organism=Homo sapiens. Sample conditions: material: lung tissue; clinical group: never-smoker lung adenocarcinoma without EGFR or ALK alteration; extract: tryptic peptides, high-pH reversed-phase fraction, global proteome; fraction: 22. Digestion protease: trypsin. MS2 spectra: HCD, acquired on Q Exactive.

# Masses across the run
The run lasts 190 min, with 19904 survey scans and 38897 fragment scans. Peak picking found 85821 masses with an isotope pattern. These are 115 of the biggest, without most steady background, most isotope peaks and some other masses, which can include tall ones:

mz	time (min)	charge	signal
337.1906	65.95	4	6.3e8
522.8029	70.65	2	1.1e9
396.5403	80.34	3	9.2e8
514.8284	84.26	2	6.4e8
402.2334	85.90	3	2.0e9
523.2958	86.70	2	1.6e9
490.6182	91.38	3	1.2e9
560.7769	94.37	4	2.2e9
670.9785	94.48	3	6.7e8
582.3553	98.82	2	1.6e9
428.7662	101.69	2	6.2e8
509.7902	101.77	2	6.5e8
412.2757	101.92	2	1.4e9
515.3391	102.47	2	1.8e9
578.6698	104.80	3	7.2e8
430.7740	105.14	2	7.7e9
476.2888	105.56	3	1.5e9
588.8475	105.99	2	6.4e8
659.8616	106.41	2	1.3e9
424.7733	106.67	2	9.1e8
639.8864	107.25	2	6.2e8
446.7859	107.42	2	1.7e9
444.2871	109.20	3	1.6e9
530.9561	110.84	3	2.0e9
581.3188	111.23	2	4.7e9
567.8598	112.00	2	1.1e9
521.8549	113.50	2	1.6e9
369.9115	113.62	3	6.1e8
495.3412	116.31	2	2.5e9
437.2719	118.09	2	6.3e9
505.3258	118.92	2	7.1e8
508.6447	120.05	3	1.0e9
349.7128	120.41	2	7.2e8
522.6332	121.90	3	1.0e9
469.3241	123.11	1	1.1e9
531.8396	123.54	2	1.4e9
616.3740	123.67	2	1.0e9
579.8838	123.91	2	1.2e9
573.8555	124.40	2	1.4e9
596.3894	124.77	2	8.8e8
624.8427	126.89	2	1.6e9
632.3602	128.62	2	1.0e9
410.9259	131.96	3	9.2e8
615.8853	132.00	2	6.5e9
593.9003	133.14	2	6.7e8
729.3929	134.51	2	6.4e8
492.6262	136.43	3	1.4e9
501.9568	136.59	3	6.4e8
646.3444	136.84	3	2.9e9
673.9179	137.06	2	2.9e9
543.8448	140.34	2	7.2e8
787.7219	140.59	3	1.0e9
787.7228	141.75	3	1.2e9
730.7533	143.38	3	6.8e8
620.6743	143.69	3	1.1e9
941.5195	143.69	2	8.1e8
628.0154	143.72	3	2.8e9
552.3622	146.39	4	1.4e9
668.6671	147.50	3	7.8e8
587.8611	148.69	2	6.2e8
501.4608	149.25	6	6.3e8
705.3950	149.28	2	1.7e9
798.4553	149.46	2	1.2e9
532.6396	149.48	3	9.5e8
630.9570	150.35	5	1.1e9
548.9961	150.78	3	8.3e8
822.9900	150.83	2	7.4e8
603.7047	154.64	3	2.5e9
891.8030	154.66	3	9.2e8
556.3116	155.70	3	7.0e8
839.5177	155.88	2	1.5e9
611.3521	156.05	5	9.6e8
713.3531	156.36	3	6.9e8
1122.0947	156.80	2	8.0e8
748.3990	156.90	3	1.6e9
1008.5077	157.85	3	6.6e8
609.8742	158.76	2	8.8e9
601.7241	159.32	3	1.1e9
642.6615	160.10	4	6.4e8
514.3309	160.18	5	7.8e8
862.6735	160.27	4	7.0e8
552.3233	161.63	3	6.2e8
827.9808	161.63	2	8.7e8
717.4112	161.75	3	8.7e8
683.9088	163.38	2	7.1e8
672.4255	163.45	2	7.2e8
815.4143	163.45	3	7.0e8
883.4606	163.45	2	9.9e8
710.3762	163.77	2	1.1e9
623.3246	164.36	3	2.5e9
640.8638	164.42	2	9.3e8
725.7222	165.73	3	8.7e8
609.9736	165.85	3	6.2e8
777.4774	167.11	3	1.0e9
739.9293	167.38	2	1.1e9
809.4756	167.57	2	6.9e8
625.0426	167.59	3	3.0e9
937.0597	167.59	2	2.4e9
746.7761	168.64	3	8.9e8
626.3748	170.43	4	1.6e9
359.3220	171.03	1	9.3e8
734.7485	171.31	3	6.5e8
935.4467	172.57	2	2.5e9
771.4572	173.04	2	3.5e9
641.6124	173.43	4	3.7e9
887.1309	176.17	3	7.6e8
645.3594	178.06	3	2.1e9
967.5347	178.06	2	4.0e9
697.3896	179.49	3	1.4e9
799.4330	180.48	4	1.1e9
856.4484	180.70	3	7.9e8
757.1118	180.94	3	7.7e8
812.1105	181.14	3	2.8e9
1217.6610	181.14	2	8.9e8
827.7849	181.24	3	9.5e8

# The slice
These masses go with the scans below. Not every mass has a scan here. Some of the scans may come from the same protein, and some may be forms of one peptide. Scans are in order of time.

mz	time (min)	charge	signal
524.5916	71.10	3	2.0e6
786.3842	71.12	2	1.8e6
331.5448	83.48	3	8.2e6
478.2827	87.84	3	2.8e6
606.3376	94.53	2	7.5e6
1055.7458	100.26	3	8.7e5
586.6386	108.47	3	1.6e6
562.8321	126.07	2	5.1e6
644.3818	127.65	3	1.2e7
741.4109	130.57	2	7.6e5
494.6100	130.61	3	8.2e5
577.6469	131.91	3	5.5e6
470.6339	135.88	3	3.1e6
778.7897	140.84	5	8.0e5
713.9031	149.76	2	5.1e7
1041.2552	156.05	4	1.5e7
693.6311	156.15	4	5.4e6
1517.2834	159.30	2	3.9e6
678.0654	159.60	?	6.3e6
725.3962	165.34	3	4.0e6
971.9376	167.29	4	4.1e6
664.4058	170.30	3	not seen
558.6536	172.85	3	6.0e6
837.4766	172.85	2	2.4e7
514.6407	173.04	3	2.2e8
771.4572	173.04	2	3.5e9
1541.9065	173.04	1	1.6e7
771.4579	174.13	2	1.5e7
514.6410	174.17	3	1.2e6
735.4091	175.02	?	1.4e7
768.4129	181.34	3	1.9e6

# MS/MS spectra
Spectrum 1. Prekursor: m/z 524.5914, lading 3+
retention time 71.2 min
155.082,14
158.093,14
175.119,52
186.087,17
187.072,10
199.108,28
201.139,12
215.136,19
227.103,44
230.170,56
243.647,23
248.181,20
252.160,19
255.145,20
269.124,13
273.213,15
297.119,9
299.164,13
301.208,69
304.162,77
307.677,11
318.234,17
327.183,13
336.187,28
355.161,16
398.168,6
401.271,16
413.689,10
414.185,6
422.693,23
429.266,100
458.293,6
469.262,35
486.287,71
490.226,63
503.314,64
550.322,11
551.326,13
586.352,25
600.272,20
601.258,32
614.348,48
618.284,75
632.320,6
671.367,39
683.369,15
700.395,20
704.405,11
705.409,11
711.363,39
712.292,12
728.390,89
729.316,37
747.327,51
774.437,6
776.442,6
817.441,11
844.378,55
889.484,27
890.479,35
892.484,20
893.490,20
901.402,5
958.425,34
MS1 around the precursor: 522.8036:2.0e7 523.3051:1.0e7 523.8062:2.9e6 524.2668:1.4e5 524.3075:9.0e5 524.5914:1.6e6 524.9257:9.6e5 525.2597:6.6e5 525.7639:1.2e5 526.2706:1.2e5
Rank 1: [TMT6plex]-AQGQGGPEQGEER
How sure: 0.99
From: Rho guanine nucleotide exchange factor 5 (ARHGEF5, Q12774) (or a close relative)
Interpreted peaks:
175.119	y1
304.162	y2
490.226	y4
618.284	y5
747.327	y6
844.378	y7
422.693	y7^2
901.402	y8
958.425	y9
301.208	b1
429.266	b2
486.287	b3
614.348	b4
671.367	b5
728.390	b6
158.093	y1-NH3
600.272	y5-H2O
601.258	y5-NH3
729.316	y6-H2O
413.689	y7-H2O^2
414.185	y7-NH3^2
469.262	b3-NH3
711.363	b6-NH3
273.213	a1
401.271	a2
458.293	a3
586.352	a4
700.395	a6
155.082	internal-GP
186.087	internal-QG
187.072	internal-GE
199.108	internal-PE-CO
227.103	internal-PE
355.161	internal-PEQ
230.170	whole tag

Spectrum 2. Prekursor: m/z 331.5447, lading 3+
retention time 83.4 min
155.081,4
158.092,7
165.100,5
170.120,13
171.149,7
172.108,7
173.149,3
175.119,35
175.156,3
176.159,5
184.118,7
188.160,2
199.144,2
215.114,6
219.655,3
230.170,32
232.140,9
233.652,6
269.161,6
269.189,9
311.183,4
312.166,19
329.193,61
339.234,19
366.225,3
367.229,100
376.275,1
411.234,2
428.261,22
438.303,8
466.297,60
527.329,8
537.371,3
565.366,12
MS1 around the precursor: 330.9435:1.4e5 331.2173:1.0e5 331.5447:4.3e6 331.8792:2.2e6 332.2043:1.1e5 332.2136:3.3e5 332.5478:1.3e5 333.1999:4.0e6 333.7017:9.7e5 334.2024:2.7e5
Rank 1: [TMT6plex]-HVVVPGR
How sure: 0.99
From: STAM-binding protein (STAMBP, O95630)
Interpreted peaks:
175.119	y1
232.140	y2
329.193	y3
165.100	y3^2
428.261	y4
527.329	y5
367.229	b1
184.118	b1^2
466.297	b2
233.652	b2^2
565.366	b3
158.092	y1-NH3
215.114	y2-NH3
311.183	y3-H2O
312.166	y3-NH3
411.234	y4-NH3
339.234	a1
438.303	a2
537.371	a3
155.081	internal-PG
171.149	internal-VV-CO
199.144	internal-VV
230.170	whole tag

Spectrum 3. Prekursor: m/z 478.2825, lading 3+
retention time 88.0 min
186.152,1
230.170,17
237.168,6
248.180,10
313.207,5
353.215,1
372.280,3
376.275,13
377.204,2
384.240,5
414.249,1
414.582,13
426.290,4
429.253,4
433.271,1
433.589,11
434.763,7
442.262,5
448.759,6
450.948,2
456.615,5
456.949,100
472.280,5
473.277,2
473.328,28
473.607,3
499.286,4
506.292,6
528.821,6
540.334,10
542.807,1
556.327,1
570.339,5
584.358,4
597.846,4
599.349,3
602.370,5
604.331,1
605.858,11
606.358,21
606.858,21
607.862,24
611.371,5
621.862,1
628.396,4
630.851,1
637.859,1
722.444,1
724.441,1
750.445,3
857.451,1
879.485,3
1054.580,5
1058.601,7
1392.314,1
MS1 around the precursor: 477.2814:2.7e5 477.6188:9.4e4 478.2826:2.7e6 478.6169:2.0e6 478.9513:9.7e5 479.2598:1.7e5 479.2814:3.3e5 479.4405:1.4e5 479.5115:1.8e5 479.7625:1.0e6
Rank 1: [TMT6plex]-M[Oxidation]LNAREPK[TMT6plex]
How sure: 0.99
From: Vesicle-fusing ATPase (NSF, P46459)
Interpreted peaks:
376.275	y1
473.328	y2
237.168	y2^2
602.370	y3
472.280	y6^2
528.821	y7^2
377.204	b1
604.331	b3
584.358	y3-H2O
426.290	b2-CH4SO
540.334	b3-CH4SO
611.371	b4-CH4SO
456.949	prec-CH4SO^3
230.170	whole tag

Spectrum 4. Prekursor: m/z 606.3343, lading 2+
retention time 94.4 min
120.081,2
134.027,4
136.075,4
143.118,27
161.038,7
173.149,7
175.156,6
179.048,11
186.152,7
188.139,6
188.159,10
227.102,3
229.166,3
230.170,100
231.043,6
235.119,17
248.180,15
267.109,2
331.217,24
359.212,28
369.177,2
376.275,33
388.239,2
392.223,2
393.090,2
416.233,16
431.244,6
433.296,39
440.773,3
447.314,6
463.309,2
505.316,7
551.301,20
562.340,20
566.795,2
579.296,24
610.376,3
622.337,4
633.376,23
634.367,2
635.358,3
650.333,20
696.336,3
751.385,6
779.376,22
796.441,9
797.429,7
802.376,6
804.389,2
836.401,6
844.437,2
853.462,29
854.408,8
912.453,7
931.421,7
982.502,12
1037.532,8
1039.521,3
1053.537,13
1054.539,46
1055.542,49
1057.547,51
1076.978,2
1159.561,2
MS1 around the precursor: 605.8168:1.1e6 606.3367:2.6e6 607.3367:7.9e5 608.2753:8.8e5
Rank 1: [TMT6plex]-EGYAEGK[TMT6plex]
How sure: 0.99
From: Peptidyl-prolyl cis-trans isomerase FKBP7 (FKBP7, Q9Y680)
Interpreted peaks:
376.275	y1
433.296	y2
562.340	y3
633.376	y4
796.441	y5
853.462	y6
359.212	b1
416.233	b2
579.296	b3
650.333	b4
779.376	b5
836.401	b6
331.217	a1
388.239	a2
551.301	a3
622.337	a4
751.385	a5
136.075	immonium Y
230.170	whole tag

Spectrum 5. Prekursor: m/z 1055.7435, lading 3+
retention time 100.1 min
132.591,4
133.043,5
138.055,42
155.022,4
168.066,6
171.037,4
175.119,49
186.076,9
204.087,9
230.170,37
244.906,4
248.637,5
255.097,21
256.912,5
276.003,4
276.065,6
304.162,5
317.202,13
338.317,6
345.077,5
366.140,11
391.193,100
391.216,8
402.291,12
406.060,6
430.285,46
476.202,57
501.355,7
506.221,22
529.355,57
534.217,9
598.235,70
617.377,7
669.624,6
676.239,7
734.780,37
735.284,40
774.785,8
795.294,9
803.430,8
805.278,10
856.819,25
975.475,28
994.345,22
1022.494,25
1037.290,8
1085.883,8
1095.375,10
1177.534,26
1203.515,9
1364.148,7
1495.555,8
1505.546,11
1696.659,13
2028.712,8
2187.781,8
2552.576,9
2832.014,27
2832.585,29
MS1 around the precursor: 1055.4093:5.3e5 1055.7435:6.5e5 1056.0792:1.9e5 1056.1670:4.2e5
Rank 1: [TMT6plex]-SLVC[Carbamidomethyl]NGDSDC[Carbamidomethyl]DEDSADEDRC[Carbamidomethyl]EDSER as its M+1 isotope
How sure: 0.99
From: Complement component C7 (C7, P10643)
Interpreted peaks:
175.119	y1
304.162	y2
391.193	y3
506.221	y4
795.294	y6
476.202	y7^2
598.235	y9^2
734.780	y12^2
856.819	y14^2
994.345	y16^2
1095.375	y18^2
317.202	b1
430.285	b2
529.355	b3
803.430	b5
975.475	b7
1177.534	b9
1696.659	b13
1495.555	b24^2
402.291	a2
501.355	a3
276.065	internal-DC[Carbamidomethyl]
133.043	immonium C(cam)
230.170	whole tag
735.284	y12^2 iso1

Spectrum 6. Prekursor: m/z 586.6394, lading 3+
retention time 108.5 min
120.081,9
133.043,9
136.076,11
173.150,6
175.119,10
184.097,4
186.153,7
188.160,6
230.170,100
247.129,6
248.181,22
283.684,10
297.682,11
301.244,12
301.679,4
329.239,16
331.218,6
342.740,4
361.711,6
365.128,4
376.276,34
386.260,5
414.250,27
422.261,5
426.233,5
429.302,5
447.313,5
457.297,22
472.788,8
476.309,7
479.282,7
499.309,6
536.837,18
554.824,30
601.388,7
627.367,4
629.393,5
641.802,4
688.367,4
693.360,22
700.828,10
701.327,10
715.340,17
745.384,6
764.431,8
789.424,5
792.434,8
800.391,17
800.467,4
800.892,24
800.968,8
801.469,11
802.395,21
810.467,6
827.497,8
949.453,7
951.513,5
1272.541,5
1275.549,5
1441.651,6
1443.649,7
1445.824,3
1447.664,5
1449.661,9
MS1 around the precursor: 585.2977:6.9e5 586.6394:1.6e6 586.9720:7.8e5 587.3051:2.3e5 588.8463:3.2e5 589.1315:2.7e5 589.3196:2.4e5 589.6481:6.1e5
Rank 1: [TMT6plex]-VFC[Carbamidomethyl]GVC[Carbamidomethyl]C[Carbamidomethyl]NRK[TMT6plex]
How sure: 0.99
From: Zinc finger FYVE domain-containing protein 16 (ZFYVE16, Q7Z3T8)
Interpreted peaks:
376.276	y1
641.802	y8^2
715.340	y9^2
329.239	b1
476.309	b2
693.360	b4
792.434	b5
629.393	y3-NH3
789.424	y4-NH3
949.453	y5-NH3
301.244	a1
764.431	a5
365.128	internal-FC[Carbamidomethyl]G
120.081	immonium F
133.043	immonium C(cam)
230.170	whole tag

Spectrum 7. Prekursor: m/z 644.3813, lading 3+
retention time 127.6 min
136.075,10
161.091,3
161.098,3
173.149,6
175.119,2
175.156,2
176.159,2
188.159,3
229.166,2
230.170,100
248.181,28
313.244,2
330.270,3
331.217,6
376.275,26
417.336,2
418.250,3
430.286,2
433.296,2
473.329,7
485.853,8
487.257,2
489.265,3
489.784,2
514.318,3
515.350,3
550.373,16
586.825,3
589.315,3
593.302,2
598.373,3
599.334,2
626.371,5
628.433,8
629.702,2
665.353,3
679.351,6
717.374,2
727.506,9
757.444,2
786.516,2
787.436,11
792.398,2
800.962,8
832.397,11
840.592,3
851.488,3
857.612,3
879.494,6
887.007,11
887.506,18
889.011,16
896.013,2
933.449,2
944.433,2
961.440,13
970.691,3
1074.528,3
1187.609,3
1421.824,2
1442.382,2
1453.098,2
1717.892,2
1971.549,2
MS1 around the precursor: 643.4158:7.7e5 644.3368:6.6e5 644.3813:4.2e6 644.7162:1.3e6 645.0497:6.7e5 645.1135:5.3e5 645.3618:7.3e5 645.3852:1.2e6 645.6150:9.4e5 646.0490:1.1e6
Rank 1: [TMT6plex]-TSGNQDEILVIRK[TMT6plex]
How sure: 0.99
From: Dynamin-1 (DNM1, Q05193)
Interpreted peaks:
376.275	y1
857.612	y5
970.691	y6
485.853	y6^2
550.373	y7^2
757.444	y11^2
800.962	y12^2
331.217	b1
418.250	b2
589.315	b4
717.374	b5
832.397	b6
961.440	b7
1074.528	b8
1187.609	b9
515.350	y2-NH3
628.433	y3-NH3
727.506	y4-NH3
840.592	y5-NH3
933.449	a7
230.170	whole tag

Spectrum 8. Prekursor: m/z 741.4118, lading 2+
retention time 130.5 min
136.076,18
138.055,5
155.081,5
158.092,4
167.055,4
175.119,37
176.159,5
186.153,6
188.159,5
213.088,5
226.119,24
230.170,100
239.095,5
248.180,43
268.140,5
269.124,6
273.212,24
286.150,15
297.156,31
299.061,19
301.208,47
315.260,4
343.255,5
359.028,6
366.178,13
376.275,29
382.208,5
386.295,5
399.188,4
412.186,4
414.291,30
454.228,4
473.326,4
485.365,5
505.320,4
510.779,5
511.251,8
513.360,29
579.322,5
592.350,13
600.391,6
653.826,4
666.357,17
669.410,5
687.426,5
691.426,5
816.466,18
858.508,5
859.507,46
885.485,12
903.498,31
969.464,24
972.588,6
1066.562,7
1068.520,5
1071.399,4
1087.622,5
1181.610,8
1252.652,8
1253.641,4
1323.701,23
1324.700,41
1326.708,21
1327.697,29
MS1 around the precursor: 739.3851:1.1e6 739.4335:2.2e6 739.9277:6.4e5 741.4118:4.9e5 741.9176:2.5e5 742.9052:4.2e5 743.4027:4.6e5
Rank 1: [TMT6plex]-ALVSSESYLQR
How sure: 0.99
From: Rho guanine nucleotide exchange factor 5 (ARHGEF5, Q12774)
Interpreted peaks:
175.119	y1
579.322	y4
666.357	y5
969.464	y8
1181.610	y10
301.208	b1
414.291	b2
513.360	b3
600.391	b4
687.426	b5
816.466	b6
903.498	b7
1066.562	b8
158.092	y1-NH3
286.150	y2-NH3
669.410	b5-H2O
885.485	b7-H2O
273.212	a1
386.295	a2
485.365	a3
136.076	immonium Y
230.170	whole tag

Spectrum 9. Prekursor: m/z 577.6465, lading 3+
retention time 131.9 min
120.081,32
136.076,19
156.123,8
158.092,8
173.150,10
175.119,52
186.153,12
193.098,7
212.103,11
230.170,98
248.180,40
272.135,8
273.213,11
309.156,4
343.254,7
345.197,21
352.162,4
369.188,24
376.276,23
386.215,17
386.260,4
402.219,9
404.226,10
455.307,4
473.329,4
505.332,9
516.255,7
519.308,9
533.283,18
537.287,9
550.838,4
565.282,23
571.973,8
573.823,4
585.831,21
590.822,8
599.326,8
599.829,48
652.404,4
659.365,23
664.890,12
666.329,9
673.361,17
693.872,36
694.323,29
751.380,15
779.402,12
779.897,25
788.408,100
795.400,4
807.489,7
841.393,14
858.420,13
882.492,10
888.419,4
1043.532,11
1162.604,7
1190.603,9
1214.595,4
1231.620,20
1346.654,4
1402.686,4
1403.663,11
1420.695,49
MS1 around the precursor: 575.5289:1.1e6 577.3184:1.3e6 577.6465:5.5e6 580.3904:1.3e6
Rank 1: [TMT6plex]-DGYEFK[TMT6plex]FPNR
How sure: 0.99
From: Galectin-1 (LGALS1, P09382)
Interpreted peaks:
175.119	y1
386.215	y3
533.283	y4
519.308	y6^2
693.872	y9^2
345.197	b1
402.219	b2
565.282	b3
694.323	b4
841.393	b5
599.829	b6^2
673.361	b7^2
158.092	y1-NH3
272.135	y2-NH3
369.188	y3-NH3
516.255	y4-NH3
590.822	b6-H2O^2
537.287	a3
666.329	a4
571.973	prec-NH3^3
652.404	internal-FK[TMT6plex]F
120.081	immonium F
136.076	immonium Y
230.170	whole tag

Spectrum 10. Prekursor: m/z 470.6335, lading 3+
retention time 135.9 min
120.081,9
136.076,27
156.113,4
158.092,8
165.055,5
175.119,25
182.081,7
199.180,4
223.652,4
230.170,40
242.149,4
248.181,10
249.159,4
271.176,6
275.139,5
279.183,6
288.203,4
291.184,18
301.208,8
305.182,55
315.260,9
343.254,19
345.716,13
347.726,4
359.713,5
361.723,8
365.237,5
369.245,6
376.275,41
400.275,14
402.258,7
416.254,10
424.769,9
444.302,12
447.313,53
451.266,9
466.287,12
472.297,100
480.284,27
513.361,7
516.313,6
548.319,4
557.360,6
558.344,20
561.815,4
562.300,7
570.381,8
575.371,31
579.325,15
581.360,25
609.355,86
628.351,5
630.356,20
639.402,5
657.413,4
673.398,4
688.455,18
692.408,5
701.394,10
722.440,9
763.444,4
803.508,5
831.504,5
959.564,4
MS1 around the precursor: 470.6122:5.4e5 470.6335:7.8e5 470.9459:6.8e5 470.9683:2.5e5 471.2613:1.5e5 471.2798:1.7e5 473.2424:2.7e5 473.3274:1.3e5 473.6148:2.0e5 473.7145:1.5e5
Rank 1: [TMT6plex]-LEHLLQAK[TMT6plex]
How sure: 0.99
From: Centrosomal protein of 131 kDa (CEP131, Q9UPN4)
Interpreted peaks:
376.275	y1
447.313	y2
575.371	y3
688.455	y4
343.254	b1
472.297	b2
609.355	b3
305.182	b3^2
722.440	b4
361.723	b4^2
557.360	y3-H2O
558.344	y3-NH3
315.260	a1
444.302	a2
581.360	a3
242.149	internal-LQ
230.170	whole tag
Probably mixed in: [TMT6plex]-RFNALQYLR/3 at m/z 470.61, with y1 175.119, y2 288.203, y3 451.266, y4 579.325, y5 692.408, y6 763.444, b5 831.504, b6 959.564

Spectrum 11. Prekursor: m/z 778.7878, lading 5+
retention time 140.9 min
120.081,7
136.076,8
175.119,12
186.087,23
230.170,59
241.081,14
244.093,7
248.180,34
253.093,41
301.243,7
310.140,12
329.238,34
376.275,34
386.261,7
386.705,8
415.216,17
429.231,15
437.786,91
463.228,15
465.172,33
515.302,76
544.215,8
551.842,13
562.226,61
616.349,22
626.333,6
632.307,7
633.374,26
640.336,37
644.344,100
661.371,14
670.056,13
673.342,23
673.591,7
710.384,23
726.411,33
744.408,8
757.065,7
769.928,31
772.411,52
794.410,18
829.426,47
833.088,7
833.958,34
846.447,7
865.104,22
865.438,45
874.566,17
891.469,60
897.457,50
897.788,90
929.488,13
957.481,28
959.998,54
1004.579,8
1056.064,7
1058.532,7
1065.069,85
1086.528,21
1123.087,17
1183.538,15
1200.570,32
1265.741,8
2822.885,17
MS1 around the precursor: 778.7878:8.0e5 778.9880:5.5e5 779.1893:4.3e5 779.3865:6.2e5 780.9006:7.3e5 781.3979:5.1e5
Rank 1: [TMT6plex]-VGEEQGQENPPDHDPIHDQSWYLDQTLRK[TMT6plex]
How sure: 0.99
From: Lysine-specific demethylase 3B (KDM3B, Q7LBC6)
Interpreted peaks:
376.275	y1
874.566	y5
437.786	y5^2
551.842	y7^2
1265.741	y8
633.374	y8^2
726.411	y9^2
769.928	y10^2
833.958	y11^2
891.469	y12^2
959.998	y13^2
640.336	y13^3
1065.069	y15^2
710.384	y15^3
794.410	y17^3
865.104	y19^3
897.457	y20^3
329.238	b1
386.261	b2
515.302	b3
644.344	b4
829.426	b6
957.481	b7
1086.528	b8
1200.570	b9
1056.064	y15-H2O^2
626.333	b4-H2O
1183.538	b9-NH3
301.243	a1
616.349	a4
929.488	a7
1058.532	a8
186.087	internal-QG
244.093	internal-EN
253.093	internal-DH
310.140	internal-PPD
463.228	internal-HDPI
465.172	internal-PDHD
562.226	internal-PPDHD
136.076	immonium Y
230.170	whole tag
865.438	y19^3 iso1
897.788	y20^3 iso1

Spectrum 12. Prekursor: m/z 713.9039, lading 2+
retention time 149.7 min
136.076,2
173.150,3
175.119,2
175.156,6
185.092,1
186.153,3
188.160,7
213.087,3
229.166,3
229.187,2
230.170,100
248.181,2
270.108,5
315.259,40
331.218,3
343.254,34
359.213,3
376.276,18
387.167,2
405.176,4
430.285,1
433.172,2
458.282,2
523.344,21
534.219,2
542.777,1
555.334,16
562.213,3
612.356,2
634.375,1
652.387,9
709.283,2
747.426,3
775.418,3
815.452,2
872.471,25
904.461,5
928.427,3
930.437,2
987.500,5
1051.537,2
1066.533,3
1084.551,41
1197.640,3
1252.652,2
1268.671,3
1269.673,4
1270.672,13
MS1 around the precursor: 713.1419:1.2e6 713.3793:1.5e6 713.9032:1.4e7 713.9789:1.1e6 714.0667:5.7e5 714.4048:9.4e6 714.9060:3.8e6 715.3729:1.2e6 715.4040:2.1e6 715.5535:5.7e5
Rank 1: [TMT6plex]-LPDGYEFK[TMT6plex]
How sure: 0.99
From: Galectin-1 (LGALS1, P09382)
Interpreted peaks:
376.276	y1
523.344	y2
652.387	y3
815.452	y4
872.471	y5
987.500	y6
1084.551	y7
542.777	y7^2
343.254	b1
555.334	b3
612.356	b4
775.418	b5
904.461	b6
1051.537	b7
634.375	y3-H2O
1066.533	y7-H2O
315.259	a1
747.426	a5
185.092	internal-PD-CO
213.087	internal-PD
270.108	internal-PDG
433.172	internal-PDGY
562.213	internal-PDGYE
709.283	internal-PDGYEF
136.076	immonium Y
230.170	whole tag

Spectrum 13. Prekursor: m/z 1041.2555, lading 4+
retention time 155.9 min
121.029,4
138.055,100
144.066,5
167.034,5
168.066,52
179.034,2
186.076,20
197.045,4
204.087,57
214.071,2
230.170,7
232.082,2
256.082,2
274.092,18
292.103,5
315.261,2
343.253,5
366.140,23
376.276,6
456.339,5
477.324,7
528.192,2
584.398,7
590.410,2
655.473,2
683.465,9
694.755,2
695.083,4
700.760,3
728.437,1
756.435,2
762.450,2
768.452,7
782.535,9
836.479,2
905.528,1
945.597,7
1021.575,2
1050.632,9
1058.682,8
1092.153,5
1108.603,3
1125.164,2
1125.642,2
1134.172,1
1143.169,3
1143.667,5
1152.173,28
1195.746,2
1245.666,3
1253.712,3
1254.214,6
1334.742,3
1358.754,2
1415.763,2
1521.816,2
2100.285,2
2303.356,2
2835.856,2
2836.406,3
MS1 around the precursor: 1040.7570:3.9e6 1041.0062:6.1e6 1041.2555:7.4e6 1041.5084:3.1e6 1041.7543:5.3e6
Rank 1: [TMT6plex]-LLQVVYLHSNNITK[TMT6plex] carrying about 2061 Da of N-glycan of unsettled composition, taking the precursor as the M+1 isotope peak
How sure: 0.90
From: Biglycan (BGN, P21810)
Interpreted peaks:
376.276	y1
477.324	y2
590.410	y3
905.528	y6
343.253	b1
456.339	b2
584.398	b3
683.465	b4
782.535	b5
945.597	b6
1058.682	b7
1195.746	b8
315.261	a1
655.473	a4
138.055	HexNAc fragment oxonium
144.066	HexNAc fragment oxonium
168.066	HexNAc-2H2O oxonium
186.076	HexNAc-H2O oxonium
204.087	HexNAc oxonium
366.140	HexHexNAc oxonium
528.192	Hex2HexNAc oxonium
700.760	Y0^3
768.452	Y1^3
1050.632	Y0^2
1152.173	Y1^2
1253.712	Y2^2
1334.742	Y3^2
1415.763	Y4^2
2303.356	Y1
230.170	whole tag
1254.214	Y2^2 iso1

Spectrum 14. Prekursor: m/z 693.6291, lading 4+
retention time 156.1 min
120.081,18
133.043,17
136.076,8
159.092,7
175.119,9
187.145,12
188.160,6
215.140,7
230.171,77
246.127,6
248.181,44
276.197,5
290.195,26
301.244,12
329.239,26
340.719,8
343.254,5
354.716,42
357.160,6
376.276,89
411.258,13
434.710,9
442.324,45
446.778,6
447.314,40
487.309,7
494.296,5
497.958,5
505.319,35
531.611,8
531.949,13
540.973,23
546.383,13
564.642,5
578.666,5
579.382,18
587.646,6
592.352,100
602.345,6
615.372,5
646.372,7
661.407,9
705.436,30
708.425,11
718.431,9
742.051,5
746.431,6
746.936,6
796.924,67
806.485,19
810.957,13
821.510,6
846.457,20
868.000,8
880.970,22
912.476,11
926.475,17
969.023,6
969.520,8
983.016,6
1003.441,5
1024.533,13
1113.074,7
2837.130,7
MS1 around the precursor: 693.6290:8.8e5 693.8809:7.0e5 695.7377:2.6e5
Rank 1: [TMT6plex]-VIHELANERWDVC[Carbamidomethyl]LTLSEK[TMT6plex] as its M+1 isotope
How sure: 0.99
From: DNA topoisomerase 2-beta (TOP2B, Q02880)
Interpreted peaks:
376.276	y1
505.319	y2
592.352	y3
705.436	y4
806.485	y5
329.239	b1
442.324	b2
579.382	b3
290.195	b3^2
708.425	b4
354.716	b4^2
821.510	b5
411.258	b5^2
446.778	b6^2
646.372	b9^2
796.924	b11^2
846.457	b12^2
564.642	b12^3
926.475	b13^2
983.016	b14^2
487.309	y2-H2O
1024.533	b15-H2O^2
301.244	a1
187.145	internal-LT-CO
215.140	internal-LT
133.043	immonium C(cam)
159.092	immonium W
230.171	whole tag

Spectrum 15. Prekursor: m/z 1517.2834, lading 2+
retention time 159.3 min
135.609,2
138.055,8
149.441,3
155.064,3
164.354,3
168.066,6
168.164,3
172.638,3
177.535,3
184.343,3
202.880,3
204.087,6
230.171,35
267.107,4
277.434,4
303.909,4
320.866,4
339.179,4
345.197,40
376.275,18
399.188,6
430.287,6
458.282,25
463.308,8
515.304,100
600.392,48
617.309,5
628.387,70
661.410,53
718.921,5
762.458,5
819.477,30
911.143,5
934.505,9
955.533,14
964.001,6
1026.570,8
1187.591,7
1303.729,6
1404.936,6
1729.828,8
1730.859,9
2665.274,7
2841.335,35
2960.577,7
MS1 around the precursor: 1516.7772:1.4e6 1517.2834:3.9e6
Rank 1: [TMT6plex]-DLGLPTEAYISVEEVHDDGTPTSK[TMT6plex] as its M+2 isotope
How sure: 0.99
From: 26S proteasome non-ATPase regulatory subunit 7 (PSMD7, P51665)
Interpreted peaks:
376.275	y1
463.308	y2
661.410	y4
762.458	y5
819.477	y6
934.505	y7
1729.828	y14
345.197	b1
458.282	b2
515.304	b3
628.387	b4
955.533	b7
1026.570	b8
430.287	a2
600.392	a4
399.188	internal-PTEA
230.171	whole tag

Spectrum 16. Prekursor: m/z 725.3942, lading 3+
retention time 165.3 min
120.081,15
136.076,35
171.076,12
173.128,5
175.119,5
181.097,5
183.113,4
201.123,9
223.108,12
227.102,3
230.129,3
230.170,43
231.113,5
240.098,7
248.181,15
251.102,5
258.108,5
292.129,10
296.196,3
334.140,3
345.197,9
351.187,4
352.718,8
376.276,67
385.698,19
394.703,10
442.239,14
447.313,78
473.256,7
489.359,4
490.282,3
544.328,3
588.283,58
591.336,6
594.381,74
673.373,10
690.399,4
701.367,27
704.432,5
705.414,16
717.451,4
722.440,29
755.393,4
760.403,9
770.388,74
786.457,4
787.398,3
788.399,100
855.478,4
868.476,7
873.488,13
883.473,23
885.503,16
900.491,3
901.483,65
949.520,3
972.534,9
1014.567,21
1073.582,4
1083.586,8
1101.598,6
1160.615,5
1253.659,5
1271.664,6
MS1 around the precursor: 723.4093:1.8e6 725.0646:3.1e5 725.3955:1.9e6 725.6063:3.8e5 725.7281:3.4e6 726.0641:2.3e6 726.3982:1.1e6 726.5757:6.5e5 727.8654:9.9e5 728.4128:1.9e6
Rank 1: [TMT6plex]-DQDLSILSTSYQFAK[TMT6plex]
How sure: 0.99
From: Zinc finger FYVE domain-containing protein 16 (ZFYVE16, Q7Z3T8)
Interpreted peaks:
376.276	y1
447.313	y2
594.381	y3
722.440	y4
885.503	y5
972.534	y6
1073.582	y7
1160.615	y8
345.197	b1
473.256	b2
588.283	b3
701.367	b4
788.399	b5
901.483	b6
1014.567	b7
1101.598	b8
704.432	y4-H2O
705.414	y4-NH3
868.476	y5-NH3
770.388	b5-H2O
883.473	b6-H2O
1083.586	b8-H2O
1271.664	b10-H2O
760.403	a5
873.488	a6
173.128	internal-LS-CO
183.113	internal-LS-H2O
201.123	internal-LS
223.108	internal-SY-CO
251.102	internal-SY
292.129	internal-YQ
120.081	immonium F
136.076	immonium Y
230.170	whole tag
Probably mixed in: [TMT6plex]-SVQEIAEQLLLENHPAR/3 at m/z 726.07, with y1 175.119, b3 544.328, b4 673.373, b5 786.457, y8 949.520

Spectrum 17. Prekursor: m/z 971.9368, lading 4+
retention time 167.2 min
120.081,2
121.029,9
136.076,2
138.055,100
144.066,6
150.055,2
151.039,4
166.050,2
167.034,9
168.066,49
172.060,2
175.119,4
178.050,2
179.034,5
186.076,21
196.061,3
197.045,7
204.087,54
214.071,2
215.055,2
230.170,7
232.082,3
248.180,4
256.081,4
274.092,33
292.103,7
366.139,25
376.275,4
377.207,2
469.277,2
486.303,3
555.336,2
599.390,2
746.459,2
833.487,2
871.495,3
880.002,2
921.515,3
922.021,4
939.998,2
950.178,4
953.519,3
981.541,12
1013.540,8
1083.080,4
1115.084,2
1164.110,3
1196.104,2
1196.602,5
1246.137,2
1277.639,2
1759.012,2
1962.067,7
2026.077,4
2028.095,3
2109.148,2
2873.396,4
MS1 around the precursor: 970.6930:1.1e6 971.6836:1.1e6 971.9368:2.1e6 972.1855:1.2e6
Rank 1: [TMT6plex]-M[Oxidation]IENGSLSFLPTLR, glycosylated (about 2061 Da of glycan, composition uncertain), taking the precursor as the M+1 isotope peak
How sure: 0.90
From: Biglycan (BGN, P21810)
Interpreted peaks:
175.119	y1
486.303	y4
599.390	y5
746.459	y6
833.487	y7
377.207	b1
469.277	y4-NH3
555.336	b3-CH4SO
138.055	HexNAc fragment oxonium
144.066	HexNAc fragment oxonium
168.066	HexNAc-2H2O oxonium
186.076	HexNAc-H2O oxonium
204.087	HexNAc oxonium
366.139	HexHexNAc oxonium
1013.540	Y1^2
1115.084	Y2^2
1196.104	Y3^2
2026.077	Y1
120.081	immonium F
230.170	whole tag
1196.602	Y3^2 iso1

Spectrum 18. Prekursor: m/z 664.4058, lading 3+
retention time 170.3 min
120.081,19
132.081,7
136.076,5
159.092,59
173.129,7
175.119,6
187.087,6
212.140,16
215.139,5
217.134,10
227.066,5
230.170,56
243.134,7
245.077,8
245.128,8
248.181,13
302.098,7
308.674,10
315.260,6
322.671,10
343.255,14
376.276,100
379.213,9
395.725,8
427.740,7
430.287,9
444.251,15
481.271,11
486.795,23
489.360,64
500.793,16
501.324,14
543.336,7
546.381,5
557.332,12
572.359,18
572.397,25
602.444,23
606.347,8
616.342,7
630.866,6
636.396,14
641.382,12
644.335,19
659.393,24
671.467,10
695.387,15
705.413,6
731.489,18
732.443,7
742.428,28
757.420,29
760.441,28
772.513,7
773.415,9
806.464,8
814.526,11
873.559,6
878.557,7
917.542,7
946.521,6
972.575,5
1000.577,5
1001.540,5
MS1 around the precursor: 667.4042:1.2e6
Rank 1: [TMT6plex]-FREQPLLFELLK[TMT6plex]
How sure: 0.99
From: Integrator complex subunit 5 (INTS5, Q6P9B9)
Interpreted peaks:
376.276	y1
489.360	y2
602.444	y3
731.489	y4
878.557	y5
395.725	b4^2
444.251	b5^2
1000.577	b6
500.793	b6^2
557.332	b7^2
630.866	b8^2
695.387	b9^2
773.415	b4-NH3
120.081	immonium F
230.170	whole tag

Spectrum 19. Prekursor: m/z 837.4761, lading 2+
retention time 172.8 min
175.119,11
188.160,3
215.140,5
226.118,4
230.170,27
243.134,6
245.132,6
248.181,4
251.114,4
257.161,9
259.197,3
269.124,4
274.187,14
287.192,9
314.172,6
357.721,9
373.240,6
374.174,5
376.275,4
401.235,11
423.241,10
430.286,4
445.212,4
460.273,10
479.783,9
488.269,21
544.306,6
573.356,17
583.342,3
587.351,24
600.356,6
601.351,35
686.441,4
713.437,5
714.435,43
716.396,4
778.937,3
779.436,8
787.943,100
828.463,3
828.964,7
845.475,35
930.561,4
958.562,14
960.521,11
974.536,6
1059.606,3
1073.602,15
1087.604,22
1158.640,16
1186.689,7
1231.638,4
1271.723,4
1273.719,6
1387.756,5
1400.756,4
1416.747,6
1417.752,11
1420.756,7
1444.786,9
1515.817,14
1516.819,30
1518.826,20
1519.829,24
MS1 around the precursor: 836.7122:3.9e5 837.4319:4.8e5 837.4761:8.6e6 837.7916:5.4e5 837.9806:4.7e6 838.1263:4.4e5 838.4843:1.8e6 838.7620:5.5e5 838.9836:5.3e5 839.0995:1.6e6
Rank 1: [TMT6plex]-GNSIIMLEALERV
How sure: 0.99
From: Putative small nuclear ribonucleoprotein G-like protein 15 (SNRPGP15, A8MWD9) (or a close relative)
Interpreted peaks:
274.187	y2
587.351	y5
716.396	y6
960.521	y8
1073.602	y9
1186.689	y10
1273.719	y11
1387.756	y12
287.192	b1
401.235	b2
488.269	b3
601.351	b4
714.435	b5
845.475	b6
958.562	b7
1087.604	b8
1158.640	b9
1271.723	b10
1400.756	b11
778.937	b12^2
257.161	y2-NH3
583.342	b4-H2O
259.197	a1
373.240	a2
460.273	a3
573.356	a4
686.441	a5
930.561	a7
1059.606	a8
828.964	prec-NH3^2
215.140	internal-LE-CO
243.134	internal-LE
245.132	internal-IM
314.172	internal-LEA
374.174	internal-MLE
445.212	internal-MLEA
230.170	whole tag

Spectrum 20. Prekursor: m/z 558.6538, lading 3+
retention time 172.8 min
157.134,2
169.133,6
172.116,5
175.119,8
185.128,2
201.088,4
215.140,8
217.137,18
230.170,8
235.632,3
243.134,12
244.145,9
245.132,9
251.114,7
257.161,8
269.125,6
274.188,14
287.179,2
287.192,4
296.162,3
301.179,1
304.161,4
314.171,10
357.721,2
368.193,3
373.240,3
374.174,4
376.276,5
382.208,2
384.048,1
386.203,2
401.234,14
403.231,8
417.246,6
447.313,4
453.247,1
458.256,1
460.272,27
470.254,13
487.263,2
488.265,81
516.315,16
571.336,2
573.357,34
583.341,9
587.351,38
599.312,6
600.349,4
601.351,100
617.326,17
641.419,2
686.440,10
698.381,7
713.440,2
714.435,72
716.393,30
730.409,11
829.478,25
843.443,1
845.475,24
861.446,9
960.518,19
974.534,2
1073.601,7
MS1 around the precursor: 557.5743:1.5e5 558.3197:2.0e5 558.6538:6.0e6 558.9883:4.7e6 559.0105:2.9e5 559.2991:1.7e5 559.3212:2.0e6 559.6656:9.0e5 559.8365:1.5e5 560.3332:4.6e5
The same neutral mass as scan 19, at another charge and at about the same time. The peaks in common include that scan's b4, b5, b6, y2, y5, y6, y8 and y9.
Rank 1: [TMT6plex]-GNSIIMLEALERV
How sure: 0.99
From: Putative small nuclear ribonucleoprotein G-like protein 15 (SNRPGP15, A8MWD9) (or a close relative)
Interpreted peaks:
274.188	y2
403.231	y3
516.315	y4
587.351	y5
716.393	y6
829.478	y7
960.518	y8
1073.601	y9
287.192	b1
401.234	b2
488.265	b3
601.351	b4
714.435	b5
845.475	b6
257.161	y2-NH3
386.203	y3-NH3
698.381	y6-H2O
470.254	b3-H2O
583.341	b4-H2O
373.240	a2
460.272	a3
573.357	a4
686.440	a5
157.134	internal-AL-CO
185.128	internal-AL
201.088	internal-EA
215.140	internal-LE-CO
217.137	internal-IM-CO
243.134	internal-LE
245.132	internal-IM
296.162	internal-LEA-H2O
314.171	internal-LEA
374.174	internal-MLE
230.170	whole tag

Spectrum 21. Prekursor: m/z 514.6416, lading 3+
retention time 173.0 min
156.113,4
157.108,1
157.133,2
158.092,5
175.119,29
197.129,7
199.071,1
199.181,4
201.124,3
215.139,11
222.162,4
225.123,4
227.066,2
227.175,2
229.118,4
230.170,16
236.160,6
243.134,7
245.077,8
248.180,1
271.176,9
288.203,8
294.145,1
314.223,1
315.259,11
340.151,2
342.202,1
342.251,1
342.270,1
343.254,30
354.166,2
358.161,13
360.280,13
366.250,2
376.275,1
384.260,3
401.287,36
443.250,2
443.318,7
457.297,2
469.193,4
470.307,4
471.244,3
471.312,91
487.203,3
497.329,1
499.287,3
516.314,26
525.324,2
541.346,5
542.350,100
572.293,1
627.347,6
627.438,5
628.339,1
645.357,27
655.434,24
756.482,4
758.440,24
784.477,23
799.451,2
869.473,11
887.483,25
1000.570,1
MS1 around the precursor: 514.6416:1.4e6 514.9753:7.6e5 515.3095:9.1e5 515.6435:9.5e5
Rank 1: [TMT6plex]-IQAIELEDLLR
How sure: 0.99
From: Biglycan (BGN, P21810)
Interpreted peaks:
175.119	y1
288.203	y2
401.287	y3
516.314	y4
645.357	y5
758.440	y6
887.483	y7
1000.570	y8
343.254	b1
471.312	b2
542.350	b3
655.434	b4
784.477	b5
157.108	y1-H2O
158.092	y1-NH3
271.176	y2-NH3
384.260	y3-NH3
499.287	y4-NH3
627.347	y5-H2O
869.473	y7-H2O
525.324	b3-NH3
315.259	a1
443.318	a2
627.438	a4
756.482	a5
199.181	internal-LL-CO
201.124	internal-DL-CO
215.139	internal-IE-CO
225.123	internal-IE-H2O
227.066	internal-ED-H2O
227.175	internal-LL
229.118	internal-DL
243.134	internal-IE
245.077	internal-ED
340.151	internal-LED-H2O
342.202	internal-DLL
358.161	internal-LED
471.244	internal-LEDL
487.203	internal-ELED
230.170	whole tag

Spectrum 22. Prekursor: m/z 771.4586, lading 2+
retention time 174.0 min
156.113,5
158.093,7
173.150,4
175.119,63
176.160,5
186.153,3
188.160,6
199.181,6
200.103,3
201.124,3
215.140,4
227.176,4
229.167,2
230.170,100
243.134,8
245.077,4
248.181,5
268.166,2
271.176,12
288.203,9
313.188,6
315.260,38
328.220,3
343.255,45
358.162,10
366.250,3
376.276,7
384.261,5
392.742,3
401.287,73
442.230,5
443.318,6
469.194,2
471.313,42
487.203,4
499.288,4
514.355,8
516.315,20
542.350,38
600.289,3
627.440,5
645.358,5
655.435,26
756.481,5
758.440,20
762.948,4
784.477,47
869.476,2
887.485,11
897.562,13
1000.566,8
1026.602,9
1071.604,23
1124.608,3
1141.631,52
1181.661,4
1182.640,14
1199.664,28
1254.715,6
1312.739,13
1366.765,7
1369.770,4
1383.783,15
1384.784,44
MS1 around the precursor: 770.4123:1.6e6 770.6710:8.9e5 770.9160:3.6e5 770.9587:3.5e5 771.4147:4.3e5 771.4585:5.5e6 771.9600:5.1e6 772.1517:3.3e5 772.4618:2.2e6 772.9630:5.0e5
Same neutral mass as scan 21, in a different charge state. Recurring here: that scan's y1, y2, y3, y4, y5, y6, y7 and y8.
Rank 1: [TMT6plex]-IQAIELEDLLR
How sure: 0.99
From: Biglycan (BGN, P21810)
Interpreted peaks:
175.119	y1
288.203	y2
401.287	y3
516.315	y4
645.358	y5
758.440	y6
887.485	y7
1000.566	y8
1071.604	y9
1199.664	y10
343.255	b1
471.313	b2
542.350	b3
655.435	b4
784.477	b5
897.562	b6
1026.602	b7
1141.631	b8
1254.715	b9
158.093	y1-NH3
271.176	y2-NH3
384.261	y3-NH3
499.288	y4-NH3
869.476	y7-H2O
1181.661	y10-H2O
1182.640	y10-NH3
1124.608	b8-NH3
315.260	a1
443.318	a2
514.355	a3
627.440	a4
756.481	a5
762.948	prec-NH3^2
199.181	internal-LL-CO
200.103	internal-QA
215.140	internal-IE-CO
227.176	internal-LL
243.134	internal-IE
245.077	internal-ED
313.188	internal-QAI
358.162	internal-LED
442.230	internal-QAIE
487.203	internal-ELED
230.170	whole tag

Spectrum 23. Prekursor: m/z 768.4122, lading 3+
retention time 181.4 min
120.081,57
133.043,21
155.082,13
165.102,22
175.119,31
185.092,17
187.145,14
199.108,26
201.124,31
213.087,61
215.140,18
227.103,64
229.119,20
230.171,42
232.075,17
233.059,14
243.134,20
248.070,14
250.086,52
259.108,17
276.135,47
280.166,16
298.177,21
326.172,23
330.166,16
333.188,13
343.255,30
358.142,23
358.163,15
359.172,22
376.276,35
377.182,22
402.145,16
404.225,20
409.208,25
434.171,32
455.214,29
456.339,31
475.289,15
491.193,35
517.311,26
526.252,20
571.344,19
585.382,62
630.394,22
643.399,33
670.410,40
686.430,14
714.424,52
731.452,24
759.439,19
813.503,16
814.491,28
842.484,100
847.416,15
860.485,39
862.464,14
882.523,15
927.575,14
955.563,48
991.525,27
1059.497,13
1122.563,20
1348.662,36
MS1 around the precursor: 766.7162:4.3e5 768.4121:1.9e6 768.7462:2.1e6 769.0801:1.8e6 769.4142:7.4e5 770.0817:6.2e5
Rank 1: [TMT6plex]-LLEEQLPEMMTELLASAR
How sure: 0.99
From: CBP80/20-dependent translation initiation factor (CTIF, O43310)
Interpreted peaks:
175.119	y1
333.188	y3
404.225	y4
517.311	y5
630.394	y6
759.439	y7
860.485	y8
991.525	y9
1122.563	y10
1348.662	y12
343.255	b1
456.339	b2
585.382	b3
714.424	b4
842.484	b5
955.563	b6
686.430	a4
814.491	a5
927.575	a6
358.142	internal-PEM
230.171	whole tag

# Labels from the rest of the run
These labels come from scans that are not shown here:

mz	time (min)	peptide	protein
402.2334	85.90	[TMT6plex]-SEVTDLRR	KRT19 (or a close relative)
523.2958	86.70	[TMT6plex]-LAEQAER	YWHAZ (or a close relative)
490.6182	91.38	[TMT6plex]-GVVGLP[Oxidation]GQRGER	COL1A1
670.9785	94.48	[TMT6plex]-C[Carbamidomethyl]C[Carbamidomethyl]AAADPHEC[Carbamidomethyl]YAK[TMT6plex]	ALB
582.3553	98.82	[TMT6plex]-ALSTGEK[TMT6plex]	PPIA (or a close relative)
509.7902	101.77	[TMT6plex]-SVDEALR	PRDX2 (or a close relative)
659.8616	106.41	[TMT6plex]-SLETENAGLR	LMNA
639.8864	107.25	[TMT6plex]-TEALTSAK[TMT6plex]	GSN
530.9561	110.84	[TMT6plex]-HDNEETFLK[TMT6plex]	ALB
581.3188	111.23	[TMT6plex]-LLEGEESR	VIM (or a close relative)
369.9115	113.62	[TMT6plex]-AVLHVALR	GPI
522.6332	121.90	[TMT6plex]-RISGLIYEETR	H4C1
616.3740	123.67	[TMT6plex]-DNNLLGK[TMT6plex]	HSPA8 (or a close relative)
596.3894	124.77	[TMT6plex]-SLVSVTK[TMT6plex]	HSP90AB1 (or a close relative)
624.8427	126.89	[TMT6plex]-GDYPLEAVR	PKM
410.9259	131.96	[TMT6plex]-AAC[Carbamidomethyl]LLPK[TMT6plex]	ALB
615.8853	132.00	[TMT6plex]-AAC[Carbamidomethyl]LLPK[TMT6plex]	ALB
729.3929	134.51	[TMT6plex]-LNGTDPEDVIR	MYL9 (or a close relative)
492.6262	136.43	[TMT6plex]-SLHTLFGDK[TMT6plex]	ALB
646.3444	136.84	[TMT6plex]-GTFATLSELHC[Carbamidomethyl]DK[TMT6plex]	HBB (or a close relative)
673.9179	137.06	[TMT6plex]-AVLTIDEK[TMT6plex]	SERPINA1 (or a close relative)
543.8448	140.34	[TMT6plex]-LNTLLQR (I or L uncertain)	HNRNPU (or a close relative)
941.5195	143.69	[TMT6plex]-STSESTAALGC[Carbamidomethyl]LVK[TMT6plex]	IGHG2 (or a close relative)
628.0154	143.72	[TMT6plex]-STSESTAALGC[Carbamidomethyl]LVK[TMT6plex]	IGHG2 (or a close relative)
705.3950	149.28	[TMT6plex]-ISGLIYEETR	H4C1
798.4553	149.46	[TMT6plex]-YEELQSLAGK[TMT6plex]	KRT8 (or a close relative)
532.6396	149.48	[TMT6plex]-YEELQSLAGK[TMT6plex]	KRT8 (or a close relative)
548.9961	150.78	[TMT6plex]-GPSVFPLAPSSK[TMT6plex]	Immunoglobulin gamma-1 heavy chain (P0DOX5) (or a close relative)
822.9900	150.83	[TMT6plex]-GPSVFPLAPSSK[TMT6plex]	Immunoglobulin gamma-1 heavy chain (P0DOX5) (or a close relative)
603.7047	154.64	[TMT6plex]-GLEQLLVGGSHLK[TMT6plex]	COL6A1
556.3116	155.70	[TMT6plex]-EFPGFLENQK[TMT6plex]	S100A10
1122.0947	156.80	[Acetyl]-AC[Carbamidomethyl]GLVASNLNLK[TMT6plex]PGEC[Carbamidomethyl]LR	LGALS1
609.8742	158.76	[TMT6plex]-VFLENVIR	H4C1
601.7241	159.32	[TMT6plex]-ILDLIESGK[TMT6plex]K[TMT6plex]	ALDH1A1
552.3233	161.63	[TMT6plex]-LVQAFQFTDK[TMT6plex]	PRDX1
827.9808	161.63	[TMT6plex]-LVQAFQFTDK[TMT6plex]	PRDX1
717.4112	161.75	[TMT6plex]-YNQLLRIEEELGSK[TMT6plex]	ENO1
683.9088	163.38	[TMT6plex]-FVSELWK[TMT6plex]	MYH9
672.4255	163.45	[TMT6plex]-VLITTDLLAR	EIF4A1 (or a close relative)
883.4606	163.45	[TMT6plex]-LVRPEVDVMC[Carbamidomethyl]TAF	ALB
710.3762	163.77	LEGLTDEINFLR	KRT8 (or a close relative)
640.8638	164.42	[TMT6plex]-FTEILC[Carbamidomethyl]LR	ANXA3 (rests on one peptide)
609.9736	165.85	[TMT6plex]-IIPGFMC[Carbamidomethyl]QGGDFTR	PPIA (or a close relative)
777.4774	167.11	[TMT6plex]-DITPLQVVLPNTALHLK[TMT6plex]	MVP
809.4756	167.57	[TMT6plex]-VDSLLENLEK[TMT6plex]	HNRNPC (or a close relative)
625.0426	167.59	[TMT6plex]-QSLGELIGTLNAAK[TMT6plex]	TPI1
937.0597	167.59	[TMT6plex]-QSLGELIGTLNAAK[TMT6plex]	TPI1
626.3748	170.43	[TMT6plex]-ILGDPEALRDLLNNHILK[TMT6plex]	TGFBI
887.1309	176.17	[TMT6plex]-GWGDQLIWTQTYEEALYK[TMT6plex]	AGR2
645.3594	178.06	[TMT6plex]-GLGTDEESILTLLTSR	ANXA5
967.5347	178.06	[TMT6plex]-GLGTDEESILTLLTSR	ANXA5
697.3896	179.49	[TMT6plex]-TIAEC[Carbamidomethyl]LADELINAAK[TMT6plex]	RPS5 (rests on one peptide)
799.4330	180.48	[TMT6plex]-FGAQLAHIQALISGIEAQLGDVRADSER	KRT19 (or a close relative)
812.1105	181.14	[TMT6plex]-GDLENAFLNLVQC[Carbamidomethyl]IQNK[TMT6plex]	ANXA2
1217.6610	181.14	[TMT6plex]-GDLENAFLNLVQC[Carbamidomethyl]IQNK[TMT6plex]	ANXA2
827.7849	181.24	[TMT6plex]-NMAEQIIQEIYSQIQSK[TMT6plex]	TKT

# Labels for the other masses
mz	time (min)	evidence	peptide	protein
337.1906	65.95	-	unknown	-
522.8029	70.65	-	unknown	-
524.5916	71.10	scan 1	[TMT6plex]-AQGQGGPEQGEER	ARHGEF5 (or a close relative)
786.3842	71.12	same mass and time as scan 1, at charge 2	[TMT6plex]-AQGQGGPEQGEER	ARHGEF5 (or a close relative)
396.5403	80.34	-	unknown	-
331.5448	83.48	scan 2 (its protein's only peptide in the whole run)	[TMT6plex]-HVVVPGR	STAMBP (rests on one peptide)
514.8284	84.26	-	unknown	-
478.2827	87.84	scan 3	[TMT6plex]-M[Oxidation]LNAREPK[TMT6plex]	NSF
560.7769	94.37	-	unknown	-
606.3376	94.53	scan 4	[TMT6plex]-EGYAEGK[TMT6plex]	FKBP7
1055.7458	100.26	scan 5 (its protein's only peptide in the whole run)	[TMT6plex]-SLVC[Carbamidomethyl]NGDSDC[Carbamidomethyl]DEDSADEDRC[Carbamidomethyl]EDSER as its M+1 isotope	C7 (rests on one peptide)
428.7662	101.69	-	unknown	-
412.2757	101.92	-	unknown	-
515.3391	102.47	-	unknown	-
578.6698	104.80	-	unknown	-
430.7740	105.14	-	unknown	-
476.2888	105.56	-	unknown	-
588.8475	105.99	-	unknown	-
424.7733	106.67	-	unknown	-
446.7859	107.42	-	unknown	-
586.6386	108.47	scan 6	[TMT6plex]-VFC[Carbamidomethyl]GVC[Carbamidomethyl]C[Carbamidomethyl]NRK[TMT6plex]	ZFYVE16
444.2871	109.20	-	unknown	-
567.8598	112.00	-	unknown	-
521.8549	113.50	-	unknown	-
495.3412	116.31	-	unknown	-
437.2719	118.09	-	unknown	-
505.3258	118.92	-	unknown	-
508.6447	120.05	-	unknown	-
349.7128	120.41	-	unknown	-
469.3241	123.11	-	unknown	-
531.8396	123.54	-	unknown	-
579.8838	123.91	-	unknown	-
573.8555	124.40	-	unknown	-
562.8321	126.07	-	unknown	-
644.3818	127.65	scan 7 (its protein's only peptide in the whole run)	[TMT6plex]-TSGNQDEILVIRK[TMT6plex]	DNM1 (rests on one peptide)
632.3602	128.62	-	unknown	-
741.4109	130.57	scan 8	[TMT6plex]-ALVSSESYLQR	ARHGEF5
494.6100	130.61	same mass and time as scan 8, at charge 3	[TMT6plex]-ALVSSESYLQR	ARHGEF5
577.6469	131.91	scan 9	[TMT6plex]-DGYEFK[TMT6plex]FPNR	LGALS1
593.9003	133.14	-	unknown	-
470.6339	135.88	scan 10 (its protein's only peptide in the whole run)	[TMT6plex]-LEHLLQAK[TMT6plex]	CEP131 (rests on one peptide)
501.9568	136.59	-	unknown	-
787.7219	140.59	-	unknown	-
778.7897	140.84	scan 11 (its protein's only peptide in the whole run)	[TMT6plex]-VGEEQGQENPPDHDPIHDQSWYLDQTLRK[TMT6plex]	KDM3B (rests on one peptide)
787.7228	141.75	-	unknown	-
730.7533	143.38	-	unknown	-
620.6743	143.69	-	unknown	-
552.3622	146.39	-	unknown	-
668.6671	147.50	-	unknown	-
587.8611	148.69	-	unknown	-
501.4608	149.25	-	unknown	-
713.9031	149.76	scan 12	[TMT6plex]-LPDGYEFK[TMT6plex]	LGALS1
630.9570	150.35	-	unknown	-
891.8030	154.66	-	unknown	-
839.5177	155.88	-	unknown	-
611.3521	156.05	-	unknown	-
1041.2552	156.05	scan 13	[TMT6plex]-LLQVVYLHSNNITK[TMT6plex] with an N-glycan of about 2061 Da, composition not settled, taking the precursor as the M+1 isotope peak	BGN
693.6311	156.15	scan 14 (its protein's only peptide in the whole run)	[TMT6plex]-VIHELANERWDVC[Carbamidomethyl]LTLSEK[TMT6plex] as its M+1 isotope	TOP2B (rests on one peptide)
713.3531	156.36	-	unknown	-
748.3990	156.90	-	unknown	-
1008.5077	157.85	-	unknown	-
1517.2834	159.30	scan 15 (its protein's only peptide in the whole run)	[TMT6plex]-DLGLPTEAYISVEEVHDDGTPTSK[TMT6plex] as its M+2 isotope	PSMD7 (rests on one peptide)
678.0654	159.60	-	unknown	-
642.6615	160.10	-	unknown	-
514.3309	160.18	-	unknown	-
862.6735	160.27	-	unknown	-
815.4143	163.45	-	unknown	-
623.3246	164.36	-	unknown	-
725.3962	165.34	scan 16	[TMT6plex]-DQDLSILSTSYQFAK[TMT6plex]	ZFYVE16
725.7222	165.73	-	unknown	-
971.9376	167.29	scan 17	[TMT6plex]-M[Oxidation]IENGSLSFLPTLR carrying about 2061 Da of N-glycan of unsettled composition, taking the precursor as the M+1 isotope peak	BGN
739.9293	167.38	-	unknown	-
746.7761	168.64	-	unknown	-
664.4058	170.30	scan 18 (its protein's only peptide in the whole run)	[TMT6plex]-FREQPLLFELLK[TMT6plex]	INTS5 (rests on one peptide)
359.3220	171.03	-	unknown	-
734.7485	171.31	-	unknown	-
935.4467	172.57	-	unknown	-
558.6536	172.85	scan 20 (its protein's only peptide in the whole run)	[TMT6plex]-GNSIIMLEALERV	SNRPGP15 (or a close relative) (rests on one peptide)
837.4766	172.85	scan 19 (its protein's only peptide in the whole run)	[TMT6plex]-GNSIIMLEALERV	SNRPGP15 (or a close relative) (rests on one peptide)
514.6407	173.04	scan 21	[TMT6plex]-IQAIELEDLLR	BGN
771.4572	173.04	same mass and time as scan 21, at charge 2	[TMT6plex]-IQAIELEDLLR	BGN
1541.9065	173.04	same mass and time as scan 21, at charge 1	[TMT6plex]-IQAIELEDLLR	BGN
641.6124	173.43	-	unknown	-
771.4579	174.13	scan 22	[TMT6plex]-IQAIELEDLLR	BGN
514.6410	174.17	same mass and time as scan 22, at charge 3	[TMT6plex]-IQAIELEDLLR	BGN
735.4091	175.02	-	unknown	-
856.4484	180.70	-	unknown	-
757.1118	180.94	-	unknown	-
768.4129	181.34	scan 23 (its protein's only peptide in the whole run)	[TMT6plex]-LLEEQLPEMMTELLASAR	CTIF (rests on one peptide)

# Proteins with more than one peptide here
- Scans 1 and 8: 2 peptides of Rho guanine nucleotide exchange factor 5 (ARHGEF5, Q12774). These scans cover residues 314-326 and 1133-1143 of its 1597 residues. 1 of the peptides could also come from a close relative.
- Scans 6 and 16: 2 peptides of Zinc finger FYVE domain-containing protein 16 (ZFYVE16, Q7Z3T8). These scans cover residues 775-784 and 1438-1452 of its 1539 residues.
- Scans 9 and 12: 2 peptides of Galectin-1 (LGALS1, P09382). These scans cover residues 101-112 of its 135 residues.
- Scans 13, 17, 21 and 22: 3 peptides of Biglycan (BGN, P21810). These scans cover residues 241-251, 267-280 and 301-314 of its 368 residues.